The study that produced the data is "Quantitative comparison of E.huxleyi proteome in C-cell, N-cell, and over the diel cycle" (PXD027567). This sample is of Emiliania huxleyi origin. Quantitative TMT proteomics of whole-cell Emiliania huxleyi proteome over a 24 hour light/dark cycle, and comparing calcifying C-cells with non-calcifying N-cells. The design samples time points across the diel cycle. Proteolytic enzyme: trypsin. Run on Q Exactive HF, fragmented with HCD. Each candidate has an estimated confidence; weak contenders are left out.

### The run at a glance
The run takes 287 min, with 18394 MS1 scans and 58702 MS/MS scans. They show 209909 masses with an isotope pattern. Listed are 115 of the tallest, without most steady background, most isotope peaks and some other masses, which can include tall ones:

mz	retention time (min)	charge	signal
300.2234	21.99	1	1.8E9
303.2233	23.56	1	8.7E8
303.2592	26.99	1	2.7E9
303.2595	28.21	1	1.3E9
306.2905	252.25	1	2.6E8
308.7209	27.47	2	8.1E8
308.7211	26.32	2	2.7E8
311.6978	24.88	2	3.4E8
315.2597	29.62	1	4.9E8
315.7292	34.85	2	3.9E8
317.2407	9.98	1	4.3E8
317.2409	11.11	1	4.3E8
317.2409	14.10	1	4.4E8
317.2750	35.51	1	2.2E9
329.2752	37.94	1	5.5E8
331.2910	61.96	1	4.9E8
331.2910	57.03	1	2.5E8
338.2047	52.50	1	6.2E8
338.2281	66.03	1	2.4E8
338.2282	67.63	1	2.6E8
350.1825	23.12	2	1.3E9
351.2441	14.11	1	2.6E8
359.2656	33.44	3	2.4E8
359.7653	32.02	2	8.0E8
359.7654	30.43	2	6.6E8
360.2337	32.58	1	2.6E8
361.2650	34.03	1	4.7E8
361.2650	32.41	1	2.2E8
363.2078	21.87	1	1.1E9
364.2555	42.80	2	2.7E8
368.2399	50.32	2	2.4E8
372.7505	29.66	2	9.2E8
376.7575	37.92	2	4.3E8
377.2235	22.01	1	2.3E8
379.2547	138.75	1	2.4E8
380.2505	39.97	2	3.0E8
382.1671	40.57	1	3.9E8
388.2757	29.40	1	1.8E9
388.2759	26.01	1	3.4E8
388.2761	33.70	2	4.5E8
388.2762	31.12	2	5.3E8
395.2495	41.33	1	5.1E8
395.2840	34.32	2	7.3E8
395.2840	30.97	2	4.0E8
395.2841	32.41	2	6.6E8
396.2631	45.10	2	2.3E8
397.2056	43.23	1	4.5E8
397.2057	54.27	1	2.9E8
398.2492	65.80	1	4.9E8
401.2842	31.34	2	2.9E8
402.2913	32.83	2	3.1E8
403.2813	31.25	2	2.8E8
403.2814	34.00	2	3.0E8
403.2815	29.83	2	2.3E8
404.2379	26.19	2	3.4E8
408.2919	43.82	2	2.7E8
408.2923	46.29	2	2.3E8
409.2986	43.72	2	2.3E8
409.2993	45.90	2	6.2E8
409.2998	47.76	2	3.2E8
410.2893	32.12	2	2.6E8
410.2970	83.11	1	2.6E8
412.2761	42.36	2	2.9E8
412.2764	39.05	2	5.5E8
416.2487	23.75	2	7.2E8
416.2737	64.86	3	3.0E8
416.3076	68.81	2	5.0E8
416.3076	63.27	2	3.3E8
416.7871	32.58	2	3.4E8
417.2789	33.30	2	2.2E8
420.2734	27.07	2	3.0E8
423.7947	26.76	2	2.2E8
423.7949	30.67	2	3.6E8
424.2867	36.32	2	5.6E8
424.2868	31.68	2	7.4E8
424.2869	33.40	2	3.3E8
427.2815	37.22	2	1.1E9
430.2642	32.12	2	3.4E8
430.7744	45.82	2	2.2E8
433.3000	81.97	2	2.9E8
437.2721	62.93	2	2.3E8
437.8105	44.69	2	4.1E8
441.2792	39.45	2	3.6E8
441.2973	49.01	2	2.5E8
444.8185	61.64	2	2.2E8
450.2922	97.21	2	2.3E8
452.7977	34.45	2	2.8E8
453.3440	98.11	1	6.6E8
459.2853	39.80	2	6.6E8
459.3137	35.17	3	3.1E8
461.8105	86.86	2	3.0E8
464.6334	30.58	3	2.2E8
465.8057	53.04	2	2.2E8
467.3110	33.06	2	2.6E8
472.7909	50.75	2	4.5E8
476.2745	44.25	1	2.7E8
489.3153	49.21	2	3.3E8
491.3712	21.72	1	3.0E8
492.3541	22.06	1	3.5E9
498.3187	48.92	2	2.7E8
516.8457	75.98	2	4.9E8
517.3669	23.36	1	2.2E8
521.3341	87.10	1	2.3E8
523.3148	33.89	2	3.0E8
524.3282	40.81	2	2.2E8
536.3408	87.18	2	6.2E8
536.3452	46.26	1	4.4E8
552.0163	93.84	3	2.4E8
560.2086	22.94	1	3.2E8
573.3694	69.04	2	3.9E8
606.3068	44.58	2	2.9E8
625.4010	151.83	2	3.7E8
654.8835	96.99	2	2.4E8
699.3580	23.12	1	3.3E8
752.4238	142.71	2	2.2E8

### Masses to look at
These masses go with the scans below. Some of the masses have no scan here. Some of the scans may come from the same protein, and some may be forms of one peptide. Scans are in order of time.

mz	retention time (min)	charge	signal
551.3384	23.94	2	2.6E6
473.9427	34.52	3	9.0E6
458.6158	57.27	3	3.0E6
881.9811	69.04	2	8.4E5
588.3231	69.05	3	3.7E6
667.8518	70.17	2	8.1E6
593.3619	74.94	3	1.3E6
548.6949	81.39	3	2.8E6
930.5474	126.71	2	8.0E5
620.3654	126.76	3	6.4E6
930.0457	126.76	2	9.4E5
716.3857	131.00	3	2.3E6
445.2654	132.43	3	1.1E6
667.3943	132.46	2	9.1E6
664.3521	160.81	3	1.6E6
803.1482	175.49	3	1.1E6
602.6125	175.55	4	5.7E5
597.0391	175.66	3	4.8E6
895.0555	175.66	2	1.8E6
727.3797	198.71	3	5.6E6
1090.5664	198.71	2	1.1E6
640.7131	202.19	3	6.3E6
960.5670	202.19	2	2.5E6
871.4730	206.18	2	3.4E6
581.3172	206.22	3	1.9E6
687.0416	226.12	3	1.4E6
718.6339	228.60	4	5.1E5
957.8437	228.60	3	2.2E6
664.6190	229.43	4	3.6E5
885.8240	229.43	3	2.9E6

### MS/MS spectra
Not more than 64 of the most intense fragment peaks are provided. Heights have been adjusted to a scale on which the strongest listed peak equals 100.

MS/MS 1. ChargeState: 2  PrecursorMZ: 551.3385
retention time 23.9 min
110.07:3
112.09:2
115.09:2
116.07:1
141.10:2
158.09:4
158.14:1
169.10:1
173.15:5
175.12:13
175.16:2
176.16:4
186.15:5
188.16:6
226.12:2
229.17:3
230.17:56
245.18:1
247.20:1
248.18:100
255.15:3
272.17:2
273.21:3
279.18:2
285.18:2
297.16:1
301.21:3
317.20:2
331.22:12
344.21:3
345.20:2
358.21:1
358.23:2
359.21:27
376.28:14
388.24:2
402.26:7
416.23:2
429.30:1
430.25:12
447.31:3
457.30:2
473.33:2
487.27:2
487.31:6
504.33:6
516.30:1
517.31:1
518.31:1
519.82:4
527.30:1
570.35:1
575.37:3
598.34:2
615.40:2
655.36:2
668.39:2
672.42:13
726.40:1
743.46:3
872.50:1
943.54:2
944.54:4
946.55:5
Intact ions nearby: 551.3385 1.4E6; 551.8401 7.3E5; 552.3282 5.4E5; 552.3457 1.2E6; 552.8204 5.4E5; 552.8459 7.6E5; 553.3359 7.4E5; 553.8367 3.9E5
Proposed peptide: (+229.16)-EAPAGAK(+229.16)
Probability: 0.99
Protein: peptidylprolyl isomerase (EMIHUDRAFT_435425, R1ENV3)
Matched peaks: 230.17 [cleaved tag], 359.21 [b1], 376.28 [y1], 672.42 [y5], 430.25 [b2], 331.22 [a1], 402.26 [a2], 487.31 [y3-NH3], 504.33 [y3], 575.37 [y4], 743.46 [y6], 447.31 [y2], 655.36 [b5], 598.34 [b4], 226.12 [int. PAG], 726.40 [b6], 570.35 [a4], 297.16 [int. APAG], 527.30 [b3], 429.30 [y2-H2O]

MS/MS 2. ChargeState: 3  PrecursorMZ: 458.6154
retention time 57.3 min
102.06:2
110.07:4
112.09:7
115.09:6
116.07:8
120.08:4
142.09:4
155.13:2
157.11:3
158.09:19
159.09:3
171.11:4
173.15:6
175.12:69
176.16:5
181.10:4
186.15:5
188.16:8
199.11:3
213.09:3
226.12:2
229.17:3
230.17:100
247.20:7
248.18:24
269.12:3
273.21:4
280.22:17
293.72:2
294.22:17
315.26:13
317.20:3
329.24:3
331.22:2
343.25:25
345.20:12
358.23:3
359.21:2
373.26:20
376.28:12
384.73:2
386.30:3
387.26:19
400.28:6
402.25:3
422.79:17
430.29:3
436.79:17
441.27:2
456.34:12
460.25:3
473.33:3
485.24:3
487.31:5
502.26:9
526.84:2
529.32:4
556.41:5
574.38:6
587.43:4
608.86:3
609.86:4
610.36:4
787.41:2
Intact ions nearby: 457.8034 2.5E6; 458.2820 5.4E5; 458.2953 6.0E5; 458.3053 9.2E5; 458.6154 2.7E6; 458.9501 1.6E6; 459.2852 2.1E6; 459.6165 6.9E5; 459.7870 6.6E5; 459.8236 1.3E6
Proposed peptide: (+229.16)-K(+229.16)WVPTER
Probability: 0.30
Lower-ranked matches: something else (0.70)
Protein: UDP-glucose 6-dehydrogenase (EMIHUDRAFT_423315, R1FKY6), if the peptide is right
Matched peaks: 230.17 [cleaved tag], 175.12 [y1], 387.26 [b2++], 158.09 [y1-NH3], 436.79 [b3++], 294.22 [b1++], 502.26 [y4], 112.09 [imm. R-NH3], 587.43 [b1], 157.11 [y1-H2O], 159.09 [imm. W], 485.24 [y4-NH3], 102.06 [imm. E], 787.41 [y6], 526.84 [b5-H2O++]

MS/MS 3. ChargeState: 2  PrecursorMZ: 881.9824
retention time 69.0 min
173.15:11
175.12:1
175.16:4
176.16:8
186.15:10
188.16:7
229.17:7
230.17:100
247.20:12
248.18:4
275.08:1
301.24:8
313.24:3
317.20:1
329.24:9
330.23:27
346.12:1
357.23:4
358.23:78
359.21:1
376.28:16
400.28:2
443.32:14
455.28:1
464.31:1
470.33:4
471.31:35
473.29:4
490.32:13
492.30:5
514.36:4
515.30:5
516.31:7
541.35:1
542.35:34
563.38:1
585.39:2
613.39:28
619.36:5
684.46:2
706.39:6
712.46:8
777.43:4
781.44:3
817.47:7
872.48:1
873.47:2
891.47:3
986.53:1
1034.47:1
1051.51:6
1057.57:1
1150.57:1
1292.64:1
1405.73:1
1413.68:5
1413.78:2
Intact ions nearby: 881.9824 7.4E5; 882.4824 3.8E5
Proposed peptide: (+229.16)-QIAAVC(+57.02)NASENK(+229.16)
Probability: 0.99
Protein: UDP-glucose 6-dehydrogenase (EMIHUDRAFT_423315, R1FKY6)
Matched peaks: 230.17 [cleaved tag], 358.23 [b1], 471.31 [b2], 542.35 [b3], 613.39 [b4], 330.23 [a1], 376.28 [y1], 443.32 [a2], 490.32 [y2], 712.46 [b5], 1051.51 [y7], 706.39 [y4], 619.36 [y3], 777.43 [y5], 473.29 [y2-NH3], 514.36 [a3], 891.47 [y6], 585.39 [a4], 873.47 [parent-NH3++], 684.46 [a5], 346.12 [int. C(+57.02)NA], 1150.57 [y8], 1405.73 [y11], 872.48 [b6], 986.53 [b7], 1034.47 [y7-NH3], 1292.64 [y10], 275.08 [int. C(+57.02)N], 1057.57 [b8]

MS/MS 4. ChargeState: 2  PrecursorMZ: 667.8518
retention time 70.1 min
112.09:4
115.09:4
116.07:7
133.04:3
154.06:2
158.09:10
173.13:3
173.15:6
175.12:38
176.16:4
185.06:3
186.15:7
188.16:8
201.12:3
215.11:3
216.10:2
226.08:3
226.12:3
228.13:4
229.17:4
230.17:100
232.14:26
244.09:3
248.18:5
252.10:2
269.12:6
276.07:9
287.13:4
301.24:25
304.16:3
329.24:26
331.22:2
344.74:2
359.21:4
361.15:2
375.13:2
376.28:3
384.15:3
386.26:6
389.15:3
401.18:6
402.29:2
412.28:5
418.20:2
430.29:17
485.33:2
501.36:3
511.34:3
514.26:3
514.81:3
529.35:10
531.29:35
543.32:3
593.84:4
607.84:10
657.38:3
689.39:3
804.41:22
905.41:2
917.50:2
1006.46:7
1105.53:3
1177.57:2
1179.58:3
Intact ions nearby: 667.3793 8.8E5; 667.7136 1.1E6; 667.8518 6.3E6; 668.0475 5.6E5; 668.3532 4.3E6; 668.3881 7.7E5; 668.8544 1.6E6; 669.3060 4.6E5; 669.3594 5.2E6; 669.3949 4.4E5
Proposed peptide: (+229.16)-VTVC(+57.02)DLNER
Probability: 0.99
Protein: UDP-glucose 6-dehydrogenase (EMIHUDRAFT_423315, R1FKY6)
Matched peaks: 230.17 [cleaved tag], 175.12 [y1], 531.29 [y4], 329.24 [b1], 301.24 [a1], 804.41 [b5], 430.29 [b2], 158.09 [y1-NH3], 529.35 [b3], 276.07 [int. C(+57.02)D], 1006.46 [y8], 401.18 [y3-NH3], 412.28 [b2-H2O], 287.13 [y2-NH3], 112.09 [imm. R-NH3], 228.13 [int. LN], 244.09 [int. NE], 304.16 [y2], 201.12 [int. TV], 226.08 [int. NE-H2O], 689.39 [b4], 514.26 [y4-NH3], 501.36 [a3], 389.15 [int. C(+57.02)DL], 511.34 [b3-H2O], 173.13 [int. TV-CO], 133.04 [imm. C(cam)], 375.13 [int. VC(+57.02)D], 402.29 [a2], 905.41 [y7], 917.50 [b6], 418.20 [y3], 361.15 [int. TVC(+57.02)], 216.10 [int. NE-CO]

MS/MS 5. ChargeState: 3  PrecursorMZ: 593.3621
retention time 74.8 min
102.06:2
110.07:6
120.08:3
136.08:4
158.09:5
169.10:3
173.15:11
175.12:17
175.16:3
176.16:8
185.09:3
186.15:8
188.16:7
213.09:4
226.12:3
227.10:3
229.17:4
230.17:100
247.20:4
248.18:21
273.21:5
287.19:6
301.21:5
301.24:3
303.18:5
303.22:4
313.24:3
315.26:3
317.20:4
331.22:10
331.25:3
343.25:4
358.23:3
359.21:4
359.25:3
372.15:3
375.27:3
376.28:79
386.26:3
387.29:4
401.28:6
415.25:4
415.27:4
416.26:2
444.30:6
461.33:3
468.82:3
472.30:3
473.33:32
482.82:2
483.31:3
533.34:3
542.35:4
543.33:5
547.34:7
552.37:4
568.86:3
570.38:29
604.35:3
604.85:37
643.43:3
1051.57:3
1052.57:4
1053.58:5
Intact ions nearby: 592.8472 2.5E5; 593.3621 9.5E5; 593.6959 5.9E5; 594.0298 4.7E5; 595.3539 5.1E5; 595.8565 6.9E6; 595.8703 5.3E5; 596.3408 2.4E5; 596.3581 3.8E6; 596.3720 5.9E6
Proposed peptide: (+229.16)-TLK(+229.16)YEDPPK(+229.16)
Probability: 0.99
Protein: UDP-glucose 6-dehydrogenase (EMIHUDRAFT_423315, R1FKY6)
Matched peaks: 230.17 [cleaved tag], 376.28 [y1], 604.85 [b6++], 473.33 [y2], 570.38 [y3], 331.22 [b1], 547.34 [b5++], 401.28 [b3++], 444.30 [b2], 136.08 [imm. Y], 303.22 [a1], 552.37 [y3-H2O], 359.25 [y1-NH3], 483.31 [b4++ isotope], 482.82 [b4++], 102.06 [imm. E]

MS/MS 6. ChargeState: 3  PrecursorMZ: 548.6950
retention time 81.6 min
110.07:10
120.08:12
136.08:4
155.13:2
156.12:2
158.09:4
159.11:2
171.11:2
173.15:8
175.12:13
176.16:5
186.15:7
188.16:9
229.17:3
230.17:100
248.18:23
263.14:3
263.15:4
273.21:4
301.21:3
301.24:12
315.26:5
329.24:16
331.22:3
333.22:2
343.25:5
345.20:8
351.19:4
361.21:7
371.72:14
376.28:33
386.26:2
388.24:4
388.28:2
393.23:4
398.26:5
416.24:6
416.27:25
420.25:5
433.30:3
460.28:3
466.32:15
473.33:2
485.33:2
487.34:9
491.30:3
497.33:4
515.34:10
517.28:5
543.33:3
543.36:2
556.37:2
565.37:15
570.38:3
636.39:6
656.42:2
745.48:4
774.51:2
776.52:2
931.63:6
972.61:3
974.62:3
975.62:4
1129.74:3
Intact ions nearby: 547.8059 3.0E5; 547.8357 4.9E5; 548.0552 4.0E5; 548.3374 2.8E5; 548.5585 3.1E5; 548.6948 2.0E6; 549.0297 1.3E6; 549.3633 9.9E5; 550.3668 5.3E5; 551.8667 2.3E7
Proposed peptide: (+229.16)-VSVPTPTK(+229.16)K(+229.16)
Probability: 0.98
Protein: UDP-glucose 6-dehydrogenase (EMIHUDRAFT_423315, R1FKY6)
Matched peaks: 230.17 [cleaved tag], 376.28 [y1], 416.27 [b2], 329.24 [b1], 565.37 [y6++], 466.32 [y4++], 301.24 [a1], 515.34 [b3], 487.34 [a3], 931.63 [y4], 398.26 [b2-H2O], 497.33 [b3-H2O], 1129.74 [y6], 556.37 [y6-H2O++], 388.28 [a2]

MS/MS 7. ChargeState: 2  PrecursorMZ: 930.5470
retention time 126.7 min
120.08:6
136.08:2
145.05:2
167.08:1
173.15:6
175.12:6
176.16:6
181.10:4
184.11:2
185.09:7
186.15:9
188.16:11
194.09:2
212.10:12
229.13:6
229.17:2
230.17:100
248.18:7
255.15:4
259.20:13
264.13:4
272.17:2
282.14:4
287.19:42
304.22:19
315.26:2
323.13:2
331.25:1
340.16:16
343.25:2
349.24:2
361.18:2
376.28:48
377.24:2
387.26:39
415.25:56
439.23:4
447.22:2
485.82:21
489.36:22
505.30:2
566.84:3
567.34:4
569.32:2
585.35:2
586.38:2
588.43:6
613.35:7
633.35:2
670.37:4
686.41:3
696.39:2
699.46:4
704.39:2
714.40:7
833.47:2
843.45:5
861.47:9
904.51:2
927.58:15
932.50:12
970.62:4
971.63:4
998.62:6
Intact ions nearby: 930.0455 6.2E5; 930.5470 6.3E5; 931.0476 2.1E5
Proposed peptide: (+229.16)-GQPTTFAPNQVIK(+229.16) isolated at M+1
Probability: 0.99
Protein: peptidylprolyl isomerase (EMIHUDRAFT_435425, R1ENV3)
Matched peaks: 230.17 [cleaved tag], 415.25 [b2], 376.28 [y1], 287.19 [b1], 387.26 [a2], 489.36 [y2], 340.16 [int. PNQ], 927.58 [y6], 259.20 [a1], 932.50 [b7], 212.10 [int. PN], 861.47 [b6], 714.40 [b5], 613.35 [b4], 588.43 [y3], 998.62 [y7], 120.08 [imm. F], 843.45 [b6-H2O], 439.23 [int. PNQV], 699.46 [y4-NH3], 686.41 [a5], 585.35 [a4], 696.39 [b5-H2O], 833.47 [a6], 904.51 [a7], 184.11 [int. PN-CO], 447.22 [int. PTTF]

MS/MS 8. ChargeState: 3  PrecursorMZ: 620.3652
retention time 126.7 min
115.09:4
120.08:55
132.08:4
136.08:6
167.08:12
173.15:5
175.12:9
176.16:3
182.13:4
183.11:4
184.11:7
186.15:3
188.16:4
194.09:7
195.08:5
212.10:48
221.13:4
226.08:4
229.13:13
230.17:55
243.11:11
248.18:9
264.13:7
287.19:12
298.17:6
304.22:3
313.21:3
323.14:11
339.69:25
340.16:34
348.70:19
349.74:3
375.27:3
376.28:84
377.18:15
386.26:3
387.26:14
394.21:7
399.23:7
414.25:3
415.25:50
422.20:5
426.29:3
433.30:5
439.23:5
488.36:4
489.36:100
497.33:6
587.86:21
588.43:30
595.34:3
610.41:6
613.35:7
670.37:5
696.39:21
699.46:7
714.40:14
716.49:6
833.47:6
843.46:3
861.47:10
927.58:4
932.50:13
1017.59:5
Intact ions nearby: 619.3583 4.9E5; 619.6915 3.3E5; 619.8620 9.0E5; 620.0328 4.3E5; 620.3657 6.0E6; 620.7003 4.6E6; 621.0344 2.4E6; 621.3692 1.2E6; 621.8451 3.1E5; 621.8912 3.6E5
Proposed peptide: (+229.16)-GQPTTFAPNQVIK(+229.16)
Probability: 0.99
Protein: peptidylprolyl isomerase (EMIHUDRAFT_435425, R1ENV3)
Matched peaks: 489.36 [y2], 376.28 [y1], 120.08 [imm. F], 230.17 [cleaved tag], 415.25 [b2], 212.10 [int. PN], 340.16 [int. PNQ], 588.43 [y3], 696.39 [b5-H2O], 387.26 [a2], 714.40 [b5], 932.50 [b7], 287.19 [b1], 243.11 [int. NQ], 861.47 [b6], 184.11 [int. PN-CO], 699.46 [y4-NH3], 613.35 [b4], 833.47 [a6], 716.49 [y4], 439.23 [int. PNQV], 927.58 [y6], 595.34 [b4-H2O], 843.46 [b6-H2O]

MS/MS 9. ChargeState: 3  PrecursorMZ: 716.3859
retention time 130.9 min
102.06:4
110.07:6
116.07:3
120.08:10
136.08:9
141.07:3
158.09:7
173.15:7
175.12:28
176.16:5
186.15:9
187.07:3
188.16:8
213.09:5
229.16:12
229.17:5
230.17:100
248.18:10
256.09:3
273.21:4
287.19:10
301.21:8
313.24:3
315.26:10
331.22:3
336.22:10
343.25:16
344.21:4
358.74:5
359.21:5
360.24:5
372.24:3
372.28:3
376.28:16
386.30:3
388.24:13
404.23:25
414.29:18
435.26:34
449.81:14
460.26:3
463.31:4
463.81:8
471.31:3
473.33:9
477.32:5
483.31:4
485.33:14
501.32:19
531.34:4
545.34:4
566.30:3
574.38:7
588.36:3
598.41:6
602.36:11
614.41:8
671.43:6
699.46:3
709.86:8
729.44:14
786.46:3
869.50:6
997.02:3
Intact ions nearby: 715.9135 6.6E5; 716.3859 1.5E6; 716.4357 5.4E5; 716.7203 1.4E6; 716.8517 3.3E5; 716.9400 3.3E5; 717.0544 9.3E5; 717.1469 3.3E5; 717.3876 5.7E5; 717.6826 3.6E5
Proposed peptide: (+229.16)-GTLIDGTEFDSSYK(+229.16)R
Probability: 0.99
Protein: peptidylprolyl isomerase (EMIHUDRAFT_435425, R1ENV3)
Matched peaks: 230.17 [cleaved tag], 435.26 [y5++], 175.12 [y1], 501.32 [b3], 729.44 [b5], 388.24 [b2], 287.19 [b1], 120.08 [imm. F], 136.08 [imm. Y], 473.33 [a3], 709.86 [y10++], 614.41 [b4], 158.09 [y1-NH3], 869.50 [y5], 360.24 [a2], 483.31 [b3-H2O], 102.06 [imm. E], 566.30 [y7++], 786.46 [b6]

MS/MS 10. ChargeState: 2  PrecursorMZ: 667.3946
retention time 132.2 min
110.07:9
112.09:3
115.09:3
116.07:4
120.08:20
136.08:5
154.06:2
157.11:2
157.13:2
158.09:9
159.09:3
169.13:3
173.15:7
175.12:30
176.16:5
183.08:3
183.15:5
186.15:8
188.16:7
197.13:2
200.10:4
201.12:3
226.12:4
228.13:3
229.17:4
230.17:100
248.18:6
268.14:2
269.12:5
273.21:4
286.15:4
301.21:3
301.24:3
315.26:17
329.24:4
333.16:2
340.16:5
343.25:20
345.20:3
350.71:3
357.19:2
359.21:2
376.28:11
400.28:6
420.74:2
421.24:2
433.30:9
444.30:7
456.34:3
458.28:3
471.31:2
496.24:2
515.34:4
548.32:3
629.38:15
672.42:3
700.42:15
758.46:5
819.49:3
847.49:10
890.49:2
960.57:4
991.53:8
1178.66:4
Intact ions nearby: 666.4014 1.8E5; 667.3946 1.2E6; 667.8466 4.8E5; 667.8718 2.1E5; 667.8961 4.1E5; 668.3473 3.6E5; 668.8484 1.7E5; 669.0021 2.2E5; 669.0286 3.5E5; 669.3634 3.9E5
Proposed peptide: (+229.16)-LTANAFLAQR
Probability: 0.99
Protein: UDP-glucose 6-dehydrogenase (EMIHUDRAFT_423315, R1FKY6)
Matched peaks: 230.17 [cleaved tag], 175.12 [y1], 343.25 [b1], 120.08 [imm. F], 315.26 [a1], 700.42 [b5], 629.38 [b4], 847.49 [b6], 158.09 [y1-NH3], 991.53 [y9], 444.30 [b2], 286.15 [y2-NH3], 515.34 [b3], 960.57 [b7], 819.49 [a6], 112.09 [imm. R-NH3], 672.42 [a5], 357.19 [y3-NH3], 157.11 [y1-H2O], 333.16 [int. NAF], 890.49 [y8]

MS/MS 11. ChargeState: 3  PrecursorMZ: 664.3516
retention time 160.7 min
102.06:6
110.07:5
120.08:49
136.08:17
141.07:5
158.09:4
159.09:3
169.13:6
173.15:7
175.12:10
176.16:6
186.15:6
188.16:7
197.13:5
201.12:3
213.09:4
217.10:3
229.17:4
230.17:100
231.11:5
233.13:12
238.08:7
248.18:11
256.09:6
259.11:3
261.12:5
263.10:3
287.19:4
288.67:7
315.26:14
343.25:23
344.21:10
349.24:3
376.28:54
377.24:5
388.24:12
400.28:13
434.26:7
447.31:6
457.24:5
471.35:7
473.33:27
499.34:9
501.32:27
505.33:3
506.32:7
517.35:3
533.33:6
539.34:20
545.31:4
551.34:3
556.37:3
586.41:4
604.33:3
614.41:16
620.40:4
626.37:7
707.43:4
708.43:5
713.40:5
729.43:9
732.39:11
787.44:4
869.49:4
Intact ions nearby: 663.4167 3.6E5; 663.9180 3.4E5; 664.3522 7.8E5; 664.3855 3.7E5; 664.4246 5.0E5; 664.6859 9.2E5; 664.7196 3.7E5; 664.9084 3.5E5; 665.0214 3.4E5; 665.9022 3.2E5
Against scan 9, this peptide measures about 156.10 Da lighter. Recurring here: that scan's b1, b2, b3, b4 and b5. Shifted by that mass: scan 9's y5 to 713.40 (y4 here).
Proposed peptide: (+229.16)-GTLIDGTEFDSSYK(+229.16)
Probability: 0.99
Protein: peptidylprolyl isomerase (EMIHUDRAFT_435425, R1ENV3)
Matched peaks: 230.17 [cleaved tag], 376.28 [y1], 120.08 [imm. F], 473.33 [a3], 501.32 [b3], 539.34 [y2], 136.08 [imm. Y], 614.41 [b4], 388.24 [b2], 729.43 [b5], 626.37 [y3], 102.06 [imm. E], 713.40 [y4], 287.19 [b1], 586.41 [a4], 869.49 [b7-H2O]

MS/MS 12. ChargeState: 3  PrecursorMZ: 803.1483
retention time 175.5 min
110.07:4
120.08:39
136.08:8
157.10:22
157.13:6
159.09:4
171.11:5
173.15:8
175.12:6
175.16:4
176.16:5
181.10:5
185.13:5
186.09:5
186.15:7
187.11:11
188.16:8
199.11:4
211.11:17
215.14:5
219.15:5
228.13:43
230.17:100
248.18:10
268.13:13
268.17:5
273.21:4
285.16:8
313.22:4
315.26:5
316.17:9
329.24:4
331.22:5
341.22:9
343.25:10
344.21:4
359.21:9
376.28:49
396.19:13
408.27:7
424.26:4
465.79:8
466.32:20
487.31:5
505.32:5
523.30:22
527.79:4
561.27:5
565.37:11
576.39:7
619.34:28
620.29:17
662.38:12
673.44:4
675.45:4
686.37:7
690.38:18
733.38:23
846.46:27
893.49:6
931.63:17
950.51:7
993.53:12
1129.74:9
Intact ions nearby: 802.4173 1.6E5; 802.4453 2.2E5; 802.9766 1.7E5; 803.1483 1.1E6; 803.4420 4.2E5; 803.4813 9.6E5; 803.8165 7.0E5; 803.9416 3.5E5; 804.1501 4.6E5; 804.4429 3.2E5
Relative to scan 6, this peptide measures about 763.36 Da heavier. The peaks in common include that scan's y1, y4, y4++, y6 and y6++.
Proposed peptide: (+229.16)-EC(+57.02)TIIFVSVPTPTK(+229.16)K(+229.16)
Probability: 0.99
Protein: UDP-glucose 6-dehydrogenase (EMIHUDRAFT_423315, R1FKY6)
Matched peaks: 230.17 [cleaved tag], 376.28 [y1], 120.08 [imm. F], 846.46 [b5], 733.38 [b4], 466.32 [y4++], 620.29 [b3], 931.63 [y4], 993.53 [b6], 565.37 [y6++], 359.21 [b1], 1129.74 [y6], 331.22 [a1]

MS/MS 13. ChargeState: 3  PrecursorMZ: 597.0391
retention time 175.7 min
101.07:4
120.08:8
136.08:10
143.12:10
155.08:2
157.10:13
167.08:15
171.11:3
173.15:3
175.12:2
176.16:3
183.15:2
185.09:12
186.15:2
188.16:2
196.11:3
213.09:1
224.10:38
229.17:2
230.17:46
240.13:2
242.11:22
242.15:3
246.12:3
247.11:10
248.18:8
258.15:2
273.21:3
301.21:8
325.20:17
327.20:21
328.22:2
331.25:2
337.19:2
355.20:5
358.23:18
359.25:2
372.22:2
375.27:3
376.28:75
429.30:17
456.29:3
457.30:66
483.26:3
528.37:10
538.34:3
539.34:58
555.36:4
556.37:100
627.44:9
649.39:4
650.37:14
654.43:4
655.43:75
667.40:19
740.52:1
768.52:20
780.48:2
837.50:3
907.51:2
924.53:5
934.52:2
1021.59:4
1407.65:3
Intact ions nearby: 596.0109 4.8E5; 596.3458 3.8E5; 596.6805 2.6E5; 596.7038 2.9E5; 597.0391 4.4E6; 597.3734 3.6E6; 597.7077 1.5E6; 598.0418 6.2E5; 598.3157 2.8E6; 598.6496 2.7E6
Proposed peptide: (+229.16)-AGVVVLPSGLQYK(+229.16)
Probability: 0.99
Protein: peptidylprolyl isomerase (EMIHUDRAFT_435425, R1ENV3)
Matched peaks: 556.37 [b4], 376.28 [y1], 655.43 [b5], 457.30 [b3], 539.34 [y2], 230.17 [cleaved tag], 224.10 [int. PSG-H2O], 242.11 [int. PSG], 768.52 [b6], 667.40 [y3], 358.23 [b2], 429.30 [a3], 167.08 [int. PS-H2O], 650.37 [y3-NH3], 157.10 [int. GV], 185.09 [int. PS], 136.08 [imm. Y], 143.12 [int. GL-CO], 528.37 [a4], 627.44 [a5], 301.21 [b1], 924.53 [y6], 355.20 [int. LPSG], 649.39 [y3-H2O], 1021.59 [y7], 101.07 [imm. Q], 242.15 [int. LQ], 837.50 [y5], 273.21 [a1], 171.11 [int. GL], 483.26 [int. PSGLQ], 258.15 [int. SGL], 780.48 [y4], 907.51 [y6-NH3], 359.25 [y1-NH3], 240.13 [int. SGL-H2O], 740.52 [a6]

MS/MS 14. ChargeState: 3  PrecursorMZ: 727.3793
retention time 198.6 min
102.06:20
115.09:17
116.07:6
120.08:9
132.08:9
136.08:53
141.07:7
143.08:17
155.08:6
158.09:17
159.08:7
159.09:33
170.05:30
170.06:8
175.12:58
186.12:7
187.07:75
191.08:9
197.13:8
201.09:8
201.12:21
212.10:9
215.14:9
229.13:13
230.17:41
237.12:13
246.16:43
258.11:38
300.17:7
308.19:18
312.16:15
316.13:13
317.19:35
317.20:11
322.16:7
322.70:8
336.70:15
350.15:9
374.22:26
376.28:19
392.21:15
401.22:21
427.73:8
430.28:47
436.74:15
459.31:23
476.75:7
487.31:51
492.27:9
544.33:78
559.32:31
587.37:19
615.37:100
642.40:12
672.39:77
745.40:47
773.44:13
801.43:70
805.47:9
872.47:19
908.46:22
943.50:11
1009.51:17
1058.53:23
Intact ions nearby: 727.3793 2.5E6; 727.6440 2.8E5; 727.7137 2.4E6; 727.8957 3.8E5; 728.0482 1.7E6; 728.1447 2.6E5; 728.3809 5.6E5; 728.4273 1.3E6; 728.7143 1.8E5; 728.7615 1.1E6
Proposed peptide: (+229.16)-SGIGAGEAADLTYWELAAR
Probability: 0.99
Protein: UDP-glucose 6-dehydrogenase (EMIHUDRAFT_423315, R1FKY6)
Matched peaks: 615.37 [b5], 544.33 [b4], 672.39 [b6], 187.07 [int. GE], 801.43 [b7], 175.12 [y1], 136.08 [imm. Y], 487.31 [b3], 745.40 [y6], 430.28 [y4], 246.16 [y2], 230.17 [cleaved tag], 258.11 [int. AGE], 317.19 [y3], 159.09 [imm. W], 559.32 [y5], 374.22 [b2], 459.31 [a3], 1058.53 [b10], 908.46 [y7], 102.06 [imm. E], 872.47 [b8], 587.37 [a5], 1009.51 [y8], 143.08 [int. AA], 115.09 [int. AA-CO], 158.09 [y1-NH3], 229.13 [y2-NH3], 773.44 [a7], 316.13 [int. WE], 317.20 [b1], 943.50 [b9], 215.14 [int. LT], 350.15 [int. YW], 197.13 [int. LT-H2O], 201.09 [int. EA], 322.16 [int. YW-CO], 300.17 [y3-NH3], 159.08 [int. GE-CO]

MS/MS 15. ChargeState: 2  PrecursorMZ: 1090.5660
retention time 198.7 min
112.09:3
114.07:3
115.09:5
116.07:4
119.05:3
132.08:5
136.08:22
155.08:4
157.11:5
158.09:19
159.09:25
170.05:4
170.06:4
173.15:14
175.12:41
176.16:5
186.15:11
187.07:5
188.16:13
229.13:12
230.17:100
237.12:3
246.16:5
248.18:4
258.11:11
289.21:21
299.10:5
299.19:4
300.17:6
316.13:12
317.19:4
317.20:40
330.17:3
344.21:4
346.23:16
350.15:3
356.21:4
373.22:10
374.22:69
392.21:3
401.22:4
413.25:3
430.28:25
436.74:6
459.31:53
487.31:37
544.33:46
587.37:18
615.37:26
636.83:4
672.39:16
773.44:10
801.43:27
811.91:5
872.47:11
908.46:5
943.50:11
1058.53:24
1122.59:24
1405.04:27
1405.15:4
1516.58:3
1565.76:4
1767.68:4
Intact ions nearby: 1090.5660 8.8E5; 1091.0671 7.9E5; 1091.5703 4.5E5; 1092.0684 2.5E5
The same neutral mass as scan 14, in a different charge state and at about the same time. Recurring here: that scan's b8, b9, b10, y1, y2, y3, y4 and y7.
Proposed peptide: (+229.16)-SGIGAGEAADLTYWELAAR
Probability: 0.99
Protein: UDP-glucose 6-dehydrogenase (EMIHUDRAFT_423315, R1FKY6)
Matched peaks: 230.17 [cleaved tag], 374.22 [b2], 459.31 [a3], 544.33 [b4], 175.12 [y1], 317.20 [b1], 487.31 [b3], 801.43 [b7], 615.37 [b5], 159.09 [imm. W], 430.28 [y4], 1122.59 [y9], 1058.53 [b10], 136.08 [imm. Y], 289.21 [a1], 158.09 [y1-NH3], 587.37 [a5], 346.23 [a2], 672.39 [b6], 229.13 [y2-NH3], 316.13 [int. WE], 258.11 [int. AGE], 872.47 [b8], 943.50 [b9], 773.44 [a7], 300.17 [y3-NH3], 157.11 [y1-H2O], 187.07 [int. GE], 908.46 [y7], 246.16 [y2], 317.19 [y3], 356.21 [b2-H2O], 1565.76 [y14], 350.15 [int. YW], 330.17 [int. DLT], 413.25 [y4-NH3], 112.09 [imm. R-NH3]

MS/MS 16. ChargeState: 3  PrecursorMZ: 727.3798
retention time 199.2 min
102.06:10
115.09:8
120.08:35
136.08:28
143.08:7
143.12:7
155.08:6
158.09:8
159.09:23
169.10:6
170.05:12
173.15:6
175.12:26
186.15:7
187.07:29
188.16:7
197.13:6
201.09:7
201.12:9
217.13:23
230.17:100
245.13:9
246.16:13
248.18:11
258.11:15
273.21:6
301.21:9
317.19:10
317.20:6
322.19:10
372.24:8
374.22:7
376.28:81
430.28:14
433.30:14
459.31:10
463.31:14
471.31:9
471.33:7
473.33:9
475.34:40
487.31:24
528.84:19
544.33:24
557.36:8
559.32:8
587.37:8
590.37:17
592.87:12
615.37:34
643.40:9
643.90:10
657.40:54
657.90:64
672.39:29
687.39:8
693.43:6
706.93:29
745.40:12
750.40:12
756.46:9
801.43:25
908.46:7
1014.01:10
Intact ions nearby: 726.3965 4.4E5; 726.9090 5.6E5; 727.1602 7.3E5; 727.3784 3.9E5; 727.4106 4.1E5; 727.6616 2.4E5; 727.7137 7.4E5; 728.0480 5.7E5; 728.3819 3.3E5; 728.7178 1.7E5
The same neutral mass as scan 15, at another charge and at about the same time. Shared peaks include scan 15's b5, b6, b7, y1, y2, y3, y4 and y7.
Proposed peptide: (+229.16)-SGIGAGEAADLTYWELAAR
Probability: 0.99
Protein: UDP-glucose 6-dehydrogenase (EMIHUDRAFT_423315, R1FKY6)
Matched peaks: 230.17 [cleaved tag], 615.37 [b5], 672.39 [b6], 136.08 [imm. Y], 175.12 [y1], 801.43 [b7], 544.33 [b4], 487.31 [b3], 159.09 [imm. W], 258.11 [int. AGE], 430.28 [y4], 246.16 [y2], 745.40 [y6], 459.31 [a3], 317.19 [y3], 102.06 [imm. E], 158.09 [y1-NH3], 587.37 [a5], 559.32 [y5], 374.22 [b2], 908.46 [y7], 317.20 [b1]

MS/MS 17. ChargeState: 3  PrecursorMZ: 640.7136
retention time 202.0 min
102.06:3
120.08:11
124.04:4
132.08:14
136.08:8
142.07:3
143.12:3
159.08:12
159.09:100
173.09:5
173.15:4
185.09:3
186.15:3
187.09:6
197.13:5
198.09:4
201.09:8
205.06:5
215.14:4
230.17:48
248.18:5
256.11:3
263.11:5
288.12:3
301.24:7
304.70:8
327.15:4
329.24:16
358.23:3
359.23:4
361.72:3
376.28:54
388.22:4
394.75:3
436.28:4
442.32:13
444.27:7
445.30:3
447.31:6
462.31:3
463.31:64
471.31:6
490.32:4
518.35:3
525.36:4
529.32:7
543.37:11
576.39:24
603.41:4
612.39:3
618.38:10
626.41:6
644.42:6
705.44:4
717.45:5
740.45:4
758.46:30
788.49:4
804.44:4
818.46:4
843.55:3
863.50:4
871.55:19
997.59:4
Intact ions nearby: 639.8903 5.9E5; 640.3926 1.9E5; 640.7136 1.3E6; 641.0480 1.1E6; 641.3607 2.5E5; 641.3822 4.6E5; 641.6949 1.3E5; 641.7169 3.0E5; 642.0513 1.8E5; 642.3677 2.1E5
Proposed peptide: (+229.16)-VLTTNLWSAELSK(+229.16)
Probability: 0.99
Protein: UDP-glucose 6-dehydrogenase (EMIHUDRAFT_423315, R1FKY6)
Matched peaks: 159.09 [imm. W], 463.31 [y2], 376.28 [y1], 230.17 [cleaved tag], 758.46 [b5], 576.39 [y3], 871.55 [b6], 329.24 [b1], 442.32 [b2], 159.08 [int. SA], 543.37 [b3], 201.09 [int. AE], 301.24 [a1], 626.41 [b4-H2O], 644.42 [b4], 173.09 [int. AE-CO], 197.13 [int. LT-H2O], 705.44 [y4], 863.50 [y6], 740.45 [b5-H2O], 215.14 [int. LT], 525.36 [b3-H2O], 288.12 [int. SAE], 843.55 [a6], 102.06 [imm. E], 445.30 [y2-H2O]

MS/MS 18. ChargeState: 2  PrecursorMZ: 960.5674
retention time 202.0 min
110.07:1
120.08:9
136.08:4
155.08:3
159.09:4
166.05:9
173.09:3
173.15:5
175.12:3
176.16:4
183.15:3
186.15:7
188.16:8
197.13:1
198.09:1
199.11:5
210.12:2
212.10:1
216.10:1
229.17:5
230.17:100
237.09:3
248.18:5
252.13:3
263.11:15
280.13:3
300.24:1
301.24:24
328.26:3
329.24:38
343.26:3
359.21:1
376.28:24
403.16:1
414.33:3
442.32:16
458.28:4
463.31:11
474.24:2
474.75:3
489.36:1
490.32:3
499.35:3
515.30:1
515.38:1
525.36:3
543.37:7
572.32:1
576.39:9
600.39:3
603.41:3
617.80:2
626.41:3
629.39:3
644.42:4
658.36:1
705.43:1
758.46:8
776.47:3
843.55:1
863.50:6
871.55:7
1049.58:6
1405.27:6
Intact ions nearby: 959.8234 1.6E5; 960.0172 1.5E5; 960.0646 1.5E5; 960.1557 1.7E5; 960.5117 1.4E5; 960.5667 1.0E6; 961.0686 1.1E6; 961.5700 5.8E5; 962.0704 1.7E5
The same neutral mass as scan 17, at another charge and at about the same time. The peaks in common include that scan's b4, b5, b6, y1, y2, y3, y4 and y6.
Proposed peptide: (+229.16)-VLTTNLWSAELSK(+229.16)
Probability: 0.99
Protein: UDP-glucose 6-dehydrogenase (EMIHUDRAFT_423315, R1FKY6)
Matched peaks: 230.17 [cleaved tag], 329.24 [b1], 376.28 [y1], 301.24 [a1], 442.32 [b2], 463.31 [y2], 576.39 [y3], 758.46 [b5], 543.37 [b3], 871.55 [b6], 863.50 [y6], 1049.58 [y7], 644.42 [b4], 159.09 [imm. W], 414.33 [a2], 776.47 [y5], 626.41 [b4-H2O], 525.36 [b3-H2O], 705.43 [y4], 216.10 [int. TN], 843.55 [a6], 198.09 [int. TN-H2O], 515.38 [a3]

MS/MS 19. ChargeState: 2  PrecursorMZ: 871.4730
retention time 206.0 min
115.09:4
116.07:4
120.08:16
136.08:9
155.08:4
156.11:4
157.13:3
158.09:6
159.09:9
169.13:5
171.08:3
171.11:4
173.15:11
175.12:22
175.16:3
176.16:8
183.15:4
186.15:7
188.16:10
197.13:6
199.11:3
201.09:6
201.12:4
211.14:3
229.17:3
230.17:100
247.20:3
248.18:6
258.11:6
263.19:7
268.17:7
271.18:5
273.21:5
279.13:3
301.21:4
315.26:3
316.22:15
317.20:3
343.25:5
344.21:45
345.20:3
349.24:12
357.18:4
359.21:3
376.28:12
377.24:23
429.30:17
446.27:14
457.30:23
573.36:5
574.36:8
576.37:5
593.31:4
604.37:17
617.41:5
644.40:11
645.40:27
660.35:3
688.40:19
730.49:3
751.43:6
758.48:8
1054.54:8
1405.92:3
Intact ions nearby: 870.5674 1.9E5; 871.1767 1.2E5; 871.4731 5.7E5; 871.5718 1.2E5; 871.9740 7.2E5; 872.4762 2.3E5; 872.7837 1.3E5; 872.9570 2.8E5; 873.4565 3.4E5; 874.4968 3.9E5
Proposed peptide: (+229.16)-NLFFSTDIESAIR
Probability: 0.99
Protein: UDP-glucose 6-dehydrogenase (EMIHUDRAFT_423315, R1FKY6)
Matched peaks: 230.17 [cleaved tag], 344.21 [b1], 457.30 [b2], 175.12 [y1], 688.40 [y6], 604.37 [b3], 429.30 [a2], 120.08 [imm. F], 316.22 [a1], 446.27 [y4], 1054.54 [b7], 751.43 [b4], 158.09 [y1-NH3], 271.18 [y2-NH3], 576.37 [a3]

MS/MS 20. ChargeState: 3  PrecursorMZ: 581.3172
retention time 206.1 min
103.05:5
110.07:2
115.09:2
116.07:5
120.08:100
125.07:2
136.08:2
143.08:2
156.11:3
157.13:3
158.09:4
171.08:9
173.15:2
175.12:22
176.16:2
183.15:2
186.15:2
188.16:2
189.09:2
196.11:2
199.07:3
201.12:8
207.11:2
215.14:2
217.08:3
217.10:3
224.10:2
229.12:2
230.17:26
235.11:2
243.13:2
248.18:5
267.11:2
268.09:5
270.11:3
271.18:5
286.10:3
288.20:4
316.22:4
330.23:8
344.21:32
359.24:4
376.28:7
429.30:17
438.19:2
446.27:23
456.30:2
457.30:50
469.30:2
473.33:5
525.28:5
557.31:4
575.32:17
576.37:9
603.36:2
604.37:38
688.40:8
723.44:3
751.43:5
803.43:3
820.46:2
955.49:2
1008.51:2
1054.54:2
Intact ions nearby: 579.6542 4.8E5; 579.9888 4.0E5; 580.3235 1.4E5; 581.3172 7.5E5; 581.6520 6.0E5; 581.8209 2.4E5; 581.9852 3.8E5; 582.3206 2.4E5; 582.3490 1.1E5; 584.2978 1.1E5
Same neutral mass as scan 19, in a different charge state and at about the same time. Shared peaks include scan 19's b1, b2, b3, b4, b7, y1, y4 and y6.
Proposed peptide: (+229.16)-NLFFSTDIESAIR
Probability: 0.99
Protein: UDP-glucose 6-dehydrogenase (EMIHUDRAFT_423315, R1FKY6)
Matched peaks: 120.08 [imm. F], 457.30 [b2], 604.37 [b3], 344.21 [b1], 230.17 [cleaved tag], 446.27 [y4], 175.12 [y1], 575.32 [y5], 429.30 [a2], 576.37 [a3], 171.08 [int. ST-H2O], 688.40 [y6], 201.12 [int. DI-CO], 271.18 [y2-NH3], 751.43 [b4], 288.20 [y2], 158.09 [y1-NH3], 316.22 [a1], 557.31 [y5-H2O], 359.24 [y3], 803.43 [y7], 199.07 [int. TD-H2O], 217.08 [int. TD], 217.10 [int. FS-H2O], 723.44 [a4], 235.11 [int. FS], 215.14 [int. IE-CO], 207.11 [int. FS-CO], 243.13 [int. IE], 820.46 [b5-H2O], 1054.54 [b7], 189.09 [int. ST], 229.12 [int. DI]

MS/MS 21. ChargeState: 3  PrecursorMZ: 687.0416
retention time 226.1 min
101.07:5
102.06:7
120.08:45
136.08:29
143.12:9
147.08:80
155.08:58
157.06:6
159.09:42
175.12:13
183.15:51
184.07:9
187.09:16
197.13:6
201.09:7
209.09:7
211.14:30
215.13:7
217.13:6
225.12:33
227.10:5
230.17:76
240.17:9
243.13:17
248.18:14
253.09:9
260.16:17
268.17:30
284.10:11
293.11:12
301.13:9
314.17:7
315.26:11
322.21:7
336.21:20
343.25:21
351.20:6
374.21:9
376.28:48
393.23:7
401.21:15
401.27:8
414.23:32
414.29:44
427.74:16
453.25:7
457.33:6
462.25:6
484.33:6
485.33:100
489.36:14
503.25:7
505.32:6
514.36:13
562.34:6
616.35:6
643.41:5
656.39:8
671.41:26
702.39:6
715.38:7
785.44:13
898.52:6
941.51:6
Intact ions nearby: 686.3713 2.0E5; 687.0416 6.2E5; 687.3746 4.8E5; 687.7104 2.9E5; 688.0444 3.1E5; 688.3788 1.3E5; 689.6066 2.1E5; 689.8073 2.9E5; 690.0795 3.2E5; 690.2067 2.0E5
Proposed peptide: (+229.16)-IAAWNSSALPIYEPGLQ
Probability: 0.99
Protein: UDP-glucose 6-dehydrogenase (EMIHUDRAFT_423315, R1FKY6)
Matched peaks: 485.33 [b3], 147.08 [y1], 230.17 [cleaved tag], 414.29 [b2], 159.09 [imm. W], 414.23 [y4], 268.17 [int. PGL], 136.08 [imm. Y], 671.41 [b4], 343.25 [b1], 260.16 [y2], 243.13 [y2-NH3], 315.26 [a1], 374.21 [int. PIY], 102.06 [imm. E], 503.25 [int. PIYE], 941.51 [b7-H2O], 457.33 [a3], 101.07 [imm. Q], 643.41 [a4]

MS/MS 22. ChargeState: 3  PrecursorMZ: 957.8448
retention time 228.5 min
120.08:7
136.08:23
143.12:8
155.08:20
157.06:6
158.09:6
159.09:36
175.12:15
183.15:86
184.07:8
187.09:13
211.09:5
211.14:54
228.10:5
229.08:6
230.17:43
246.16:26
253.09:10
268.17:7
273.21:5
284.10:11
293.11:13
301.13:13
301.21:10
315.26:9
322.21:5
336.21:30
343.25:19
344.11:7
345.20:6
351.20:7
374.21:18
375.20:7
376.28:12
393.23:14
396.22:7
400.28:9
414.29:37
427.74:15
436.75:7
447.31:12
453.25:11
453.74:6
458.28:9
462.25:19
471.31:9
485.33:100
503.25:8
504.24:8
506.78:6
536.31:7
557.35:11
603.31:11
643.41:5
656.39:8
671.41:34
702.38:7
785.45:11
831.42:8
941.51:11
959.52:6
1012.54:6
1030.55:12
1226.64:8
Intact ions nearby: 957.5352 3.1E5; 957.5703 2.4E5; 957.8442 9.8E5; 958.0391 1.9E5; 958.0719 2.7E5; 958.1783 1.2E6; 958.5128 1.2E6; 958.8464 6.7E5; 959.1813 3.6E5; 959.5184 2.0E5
Relative to scan 21, this peptide measures about 812.41 Da heavier. The peaks in common include scan 21's b1, b2, b3 and b4. Moved by the same mass: scan 21's y4 to 1226.64 (y11 here).
Proposed peptide: (+229.16)-IAAWNSSALPIYEPGLQEVVEEAR
Probability: 0.99
Protein: UDP-glucose 6-dehydrogenase (EMIHUDRAFT_423315, R1FKY6)
Matched peaks: 485.33 [b3], 183.15 [int. LP-CO], 211.14 [int. LP], 230.17 [cleaved tag], 414.29 [b2], 159.09 [imm. W], 671.41 [b4], 246.16 [y2], 136.08 [imm. Y], 155.08 [int. PG], 343.25 [b1], 374.21 [int. PIY], 175.12 [y1], 301.13 [int. WN], 293.11 [int. YE], 1030.55 [b8], 603.31 [y5], 941.51 [b7-H2O], 785.45 [b5], 315.26 [a1], 503.25 [int. PIYE], 1226.64 [y11], 831.42 [y7], 504.24 [y4], 268.17 [int. PGL], 375.20 [y3], 702.38 [y6], 396.22 [int. PGLQ], 1012.54 [b8-H2O], 158.09 [y1-NH3], 643.41 [a4]

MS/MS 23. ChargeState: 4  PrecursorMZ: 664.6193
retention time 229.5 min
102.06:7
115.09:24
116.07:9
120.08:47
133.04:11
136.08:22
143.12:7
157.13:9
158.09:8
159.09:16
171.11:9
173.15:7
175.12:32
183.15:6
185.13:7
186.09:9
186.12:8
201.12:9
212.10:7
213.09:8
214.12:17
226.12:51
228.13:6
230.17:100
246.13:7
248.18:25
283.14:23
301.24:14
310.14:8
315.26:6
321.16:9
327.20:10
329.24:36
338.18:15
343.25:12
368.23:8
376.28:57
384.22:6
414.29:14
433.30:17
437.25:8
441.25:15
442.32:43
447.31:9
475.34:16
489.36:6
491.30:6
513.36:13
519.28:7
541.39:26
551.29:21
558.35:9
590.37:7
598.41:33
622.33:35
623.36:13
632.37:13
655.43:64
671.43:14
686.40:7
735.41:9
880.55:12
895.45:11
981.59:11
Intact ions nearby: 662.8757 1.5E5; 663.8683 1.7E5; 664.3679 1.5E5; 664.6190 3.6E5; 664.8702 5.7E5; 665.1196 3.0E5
Proposed peptide: (+229.16)-VLVGGPQTPQGLAAIEC(+57.02)LANVYR
Probability: 0.99
Protein: UDP-glucose 6-dehydrogenase (EMIHUDRAFT_423315, R1FKY6)
Matched peaks: 230.17 [cleaved tag], 655.43 [b5], 442.32 [b2], 329.24 [b1], 622.33 [y5], 598.41 [b4], 175.12 [y1], 541.39 [b3], 283.14 [int. GPQ], 136.08 [imm. Y], 551.29 [y4], 214.12 [int. VGG], 338.18 [y2], 301.24 [a1], 880.55 [b7], 981.59 [b8], 133.04 [imm. C(cam)], 895.45 [y7], 327.20 [int. LVGG], 321.16 [y2-NH3], 735.41 [y6], 158.09 [y1-NH3], 437.25 [y3], 102.06 [imm. E], 212.10 [int. GGP]

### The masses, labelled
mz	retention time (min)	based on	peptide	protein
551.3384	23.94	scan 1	(+229.16)-EAPAGAK(+229.16)	peptidylprolyl isomerase (R1ENV3)
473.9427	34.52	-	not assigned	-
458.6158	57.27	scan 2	(+229.16)-K(+229.16)WVPTER (only a guess)	UDP-glucose 6-dehydrogenase (R1FKY6), if the peptide is right
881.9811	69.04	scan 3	(+229.16)-QIAAVC(+57.02)NASENK(+229.16)	UDP-glucose 6-dehydrogenase (R1FKY6)
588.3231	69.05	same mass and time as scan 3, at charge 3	(+229.16)-QIAAVC(+57.02)NASENK(+229.16)	UDP-glucose 6-dehydrogenase (R1FKY6)
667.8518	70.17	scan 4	(+229.16)-VTVC(+57.02)DLNER	UDP-glucose 6-dehydrogenase (R1FKY6)
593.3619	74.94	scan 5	(+229.16)-TLK(+229.16)YEDPPK(+229.16)	UDP-glucose 6-dehydrogenase (R1FKY6)
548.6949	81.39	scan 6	(+229.16)-VSVPTPTK(+229.16)K(+229.16)	UDP-glucose 6-dehydrogenase (R1FKY6)
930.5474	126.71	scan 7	(+229.16)-GQPTTFAPNQVIK(+229.16) isolated at M+1	peptidylprolyl isomerase (R1ENV3)
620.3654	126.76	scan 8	(+229.16)-GQPTTFAPNQVIK(+229.16)	peptidylprolyl isomerase (R1ENV3)
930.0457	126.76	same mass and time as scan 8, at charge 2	(+229.16)-GQPTTFAPNQVIK(+229.16)	peptidylprolyl isomerase (R1ENV3)
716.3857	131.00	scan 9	(+229.16)-GTLIDGTEFDSSYK(+229.16)R	peptidylprolyl isomerase (R1ENV3)
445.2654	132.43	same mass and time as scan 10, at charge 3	(+229.16)-LTANAFLAQR	UDP-glucose 6-dehydrogenase (R1FKY6)
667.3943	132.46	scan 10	(+229.16)-LTANAFLAQR	UDP-glucose 6-dehydrogenase (R1FKY6)
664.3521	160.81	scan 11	(+229.16)-GTLIDGTEFDSSYK(+229.16)	peptidylprolyl isomerase (R1ENV3)
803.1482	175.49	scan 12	(+229.16)-EC(+57.02)TIIFVSVPTPTK(+229.16)K(+229.16)	UDP-glucose 6-dehydrogenase (R1FKY6)
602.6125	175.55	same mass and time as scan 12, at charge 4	(+229.16)-EC(+57.02)TIIFVSVPTPTK(+229.16)K(+229.16)	UDP-glucose 6-dehydrogenase (R1FKY6)
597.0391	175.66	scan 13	(+229.16)-AGVVVLPSGLQYK(+229.16)	peptidylprolyl isomerase (R1ENV3)
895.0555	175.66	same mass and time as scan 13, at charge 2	(+229.16)-AGVVVLPSGLQYK(+229.16)	peptidylprolyl isomerase (R1ENV3)
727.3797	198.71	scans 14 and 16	(+229.16)-SGIGAGEAADLTYWELAAR	UDP-glucose 6-dehydrogenase (R1FKY6)
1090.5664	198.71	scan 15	(+229.16)-SGIGAGEAADLTYWELAAR	UDP-glucose 6-dehydrogenase (R1FKY6)
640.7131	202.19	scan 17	(+229.16)-VLTTNLWSAELSK(+229.16)	UDP-glucose 6-dehydrogenase (R1FKY6)
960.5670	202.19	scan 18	(+229.16)-VLTTNLWSAELSK(+229.16)	UDP-glucose 6-dehydrogenase (R1FKY6)
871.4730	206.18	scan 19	(+229.16)-NLFFSTDIESAIR	UDP-glucose 6-dehydrogenase (R1FKY6)
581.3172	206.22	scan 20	(+229.16)-NLFFSTDIESAIR	UDP-glucose 6-dehydrogenase (R1FKY6)
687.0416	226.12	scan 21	(+229.16)-IAAWNSSALPIYEPGLQ	UDP-glucose 6-dehydrogenase (R1FKY6)
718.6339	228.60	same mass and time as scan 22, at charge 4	(+229.16)-IAAWNSSALPIYEPGLQEVVEEAR	UDP-glucose 6-dehydrogenase (R1FKY6)
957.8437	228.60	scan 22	(+229.16)-IAAWNSSALPIYEPGLQEVVEEAR	UDP-glucose 6-dehydrogenase (R1FKY6)
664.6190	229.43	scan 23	(+229.16)-VLVGGPQTPQGLAAIEC(+57.02)LANVYR	UDP-glucose 6-dehydrogenase (R1FKY6)
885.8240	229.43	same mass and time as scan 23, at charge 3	(+229.16)-VLVGGPQTPQGLAAIEC(+57.02)LANVYR	UDP-glucose 6-dehydrogenase (R1FKY6)

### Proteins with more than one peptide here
- Scans 1, 7, 8, 9, 11 and 13: 5 peptides of peptidylprolyl isomerase (EMIHUDRAFT_435425, R1ENV3). These scans cover residues 28-40, 44-50 and 64-91 of its 150 residues.
- Scans 3, 4, 5, 6, 10, 12, 14, 15, 16, 17, 18, 19, 20, 21, 22 and 23: 12 peptides of UDP-glucose 6-dehydrogenase (EMIHUDRAFT_423315, R1FKY6). These scans cover residues 2-10, 36-44, 46-69, 72-130, 186-208 and 216-238 of its 477 residues. Scan 2 may belong here too.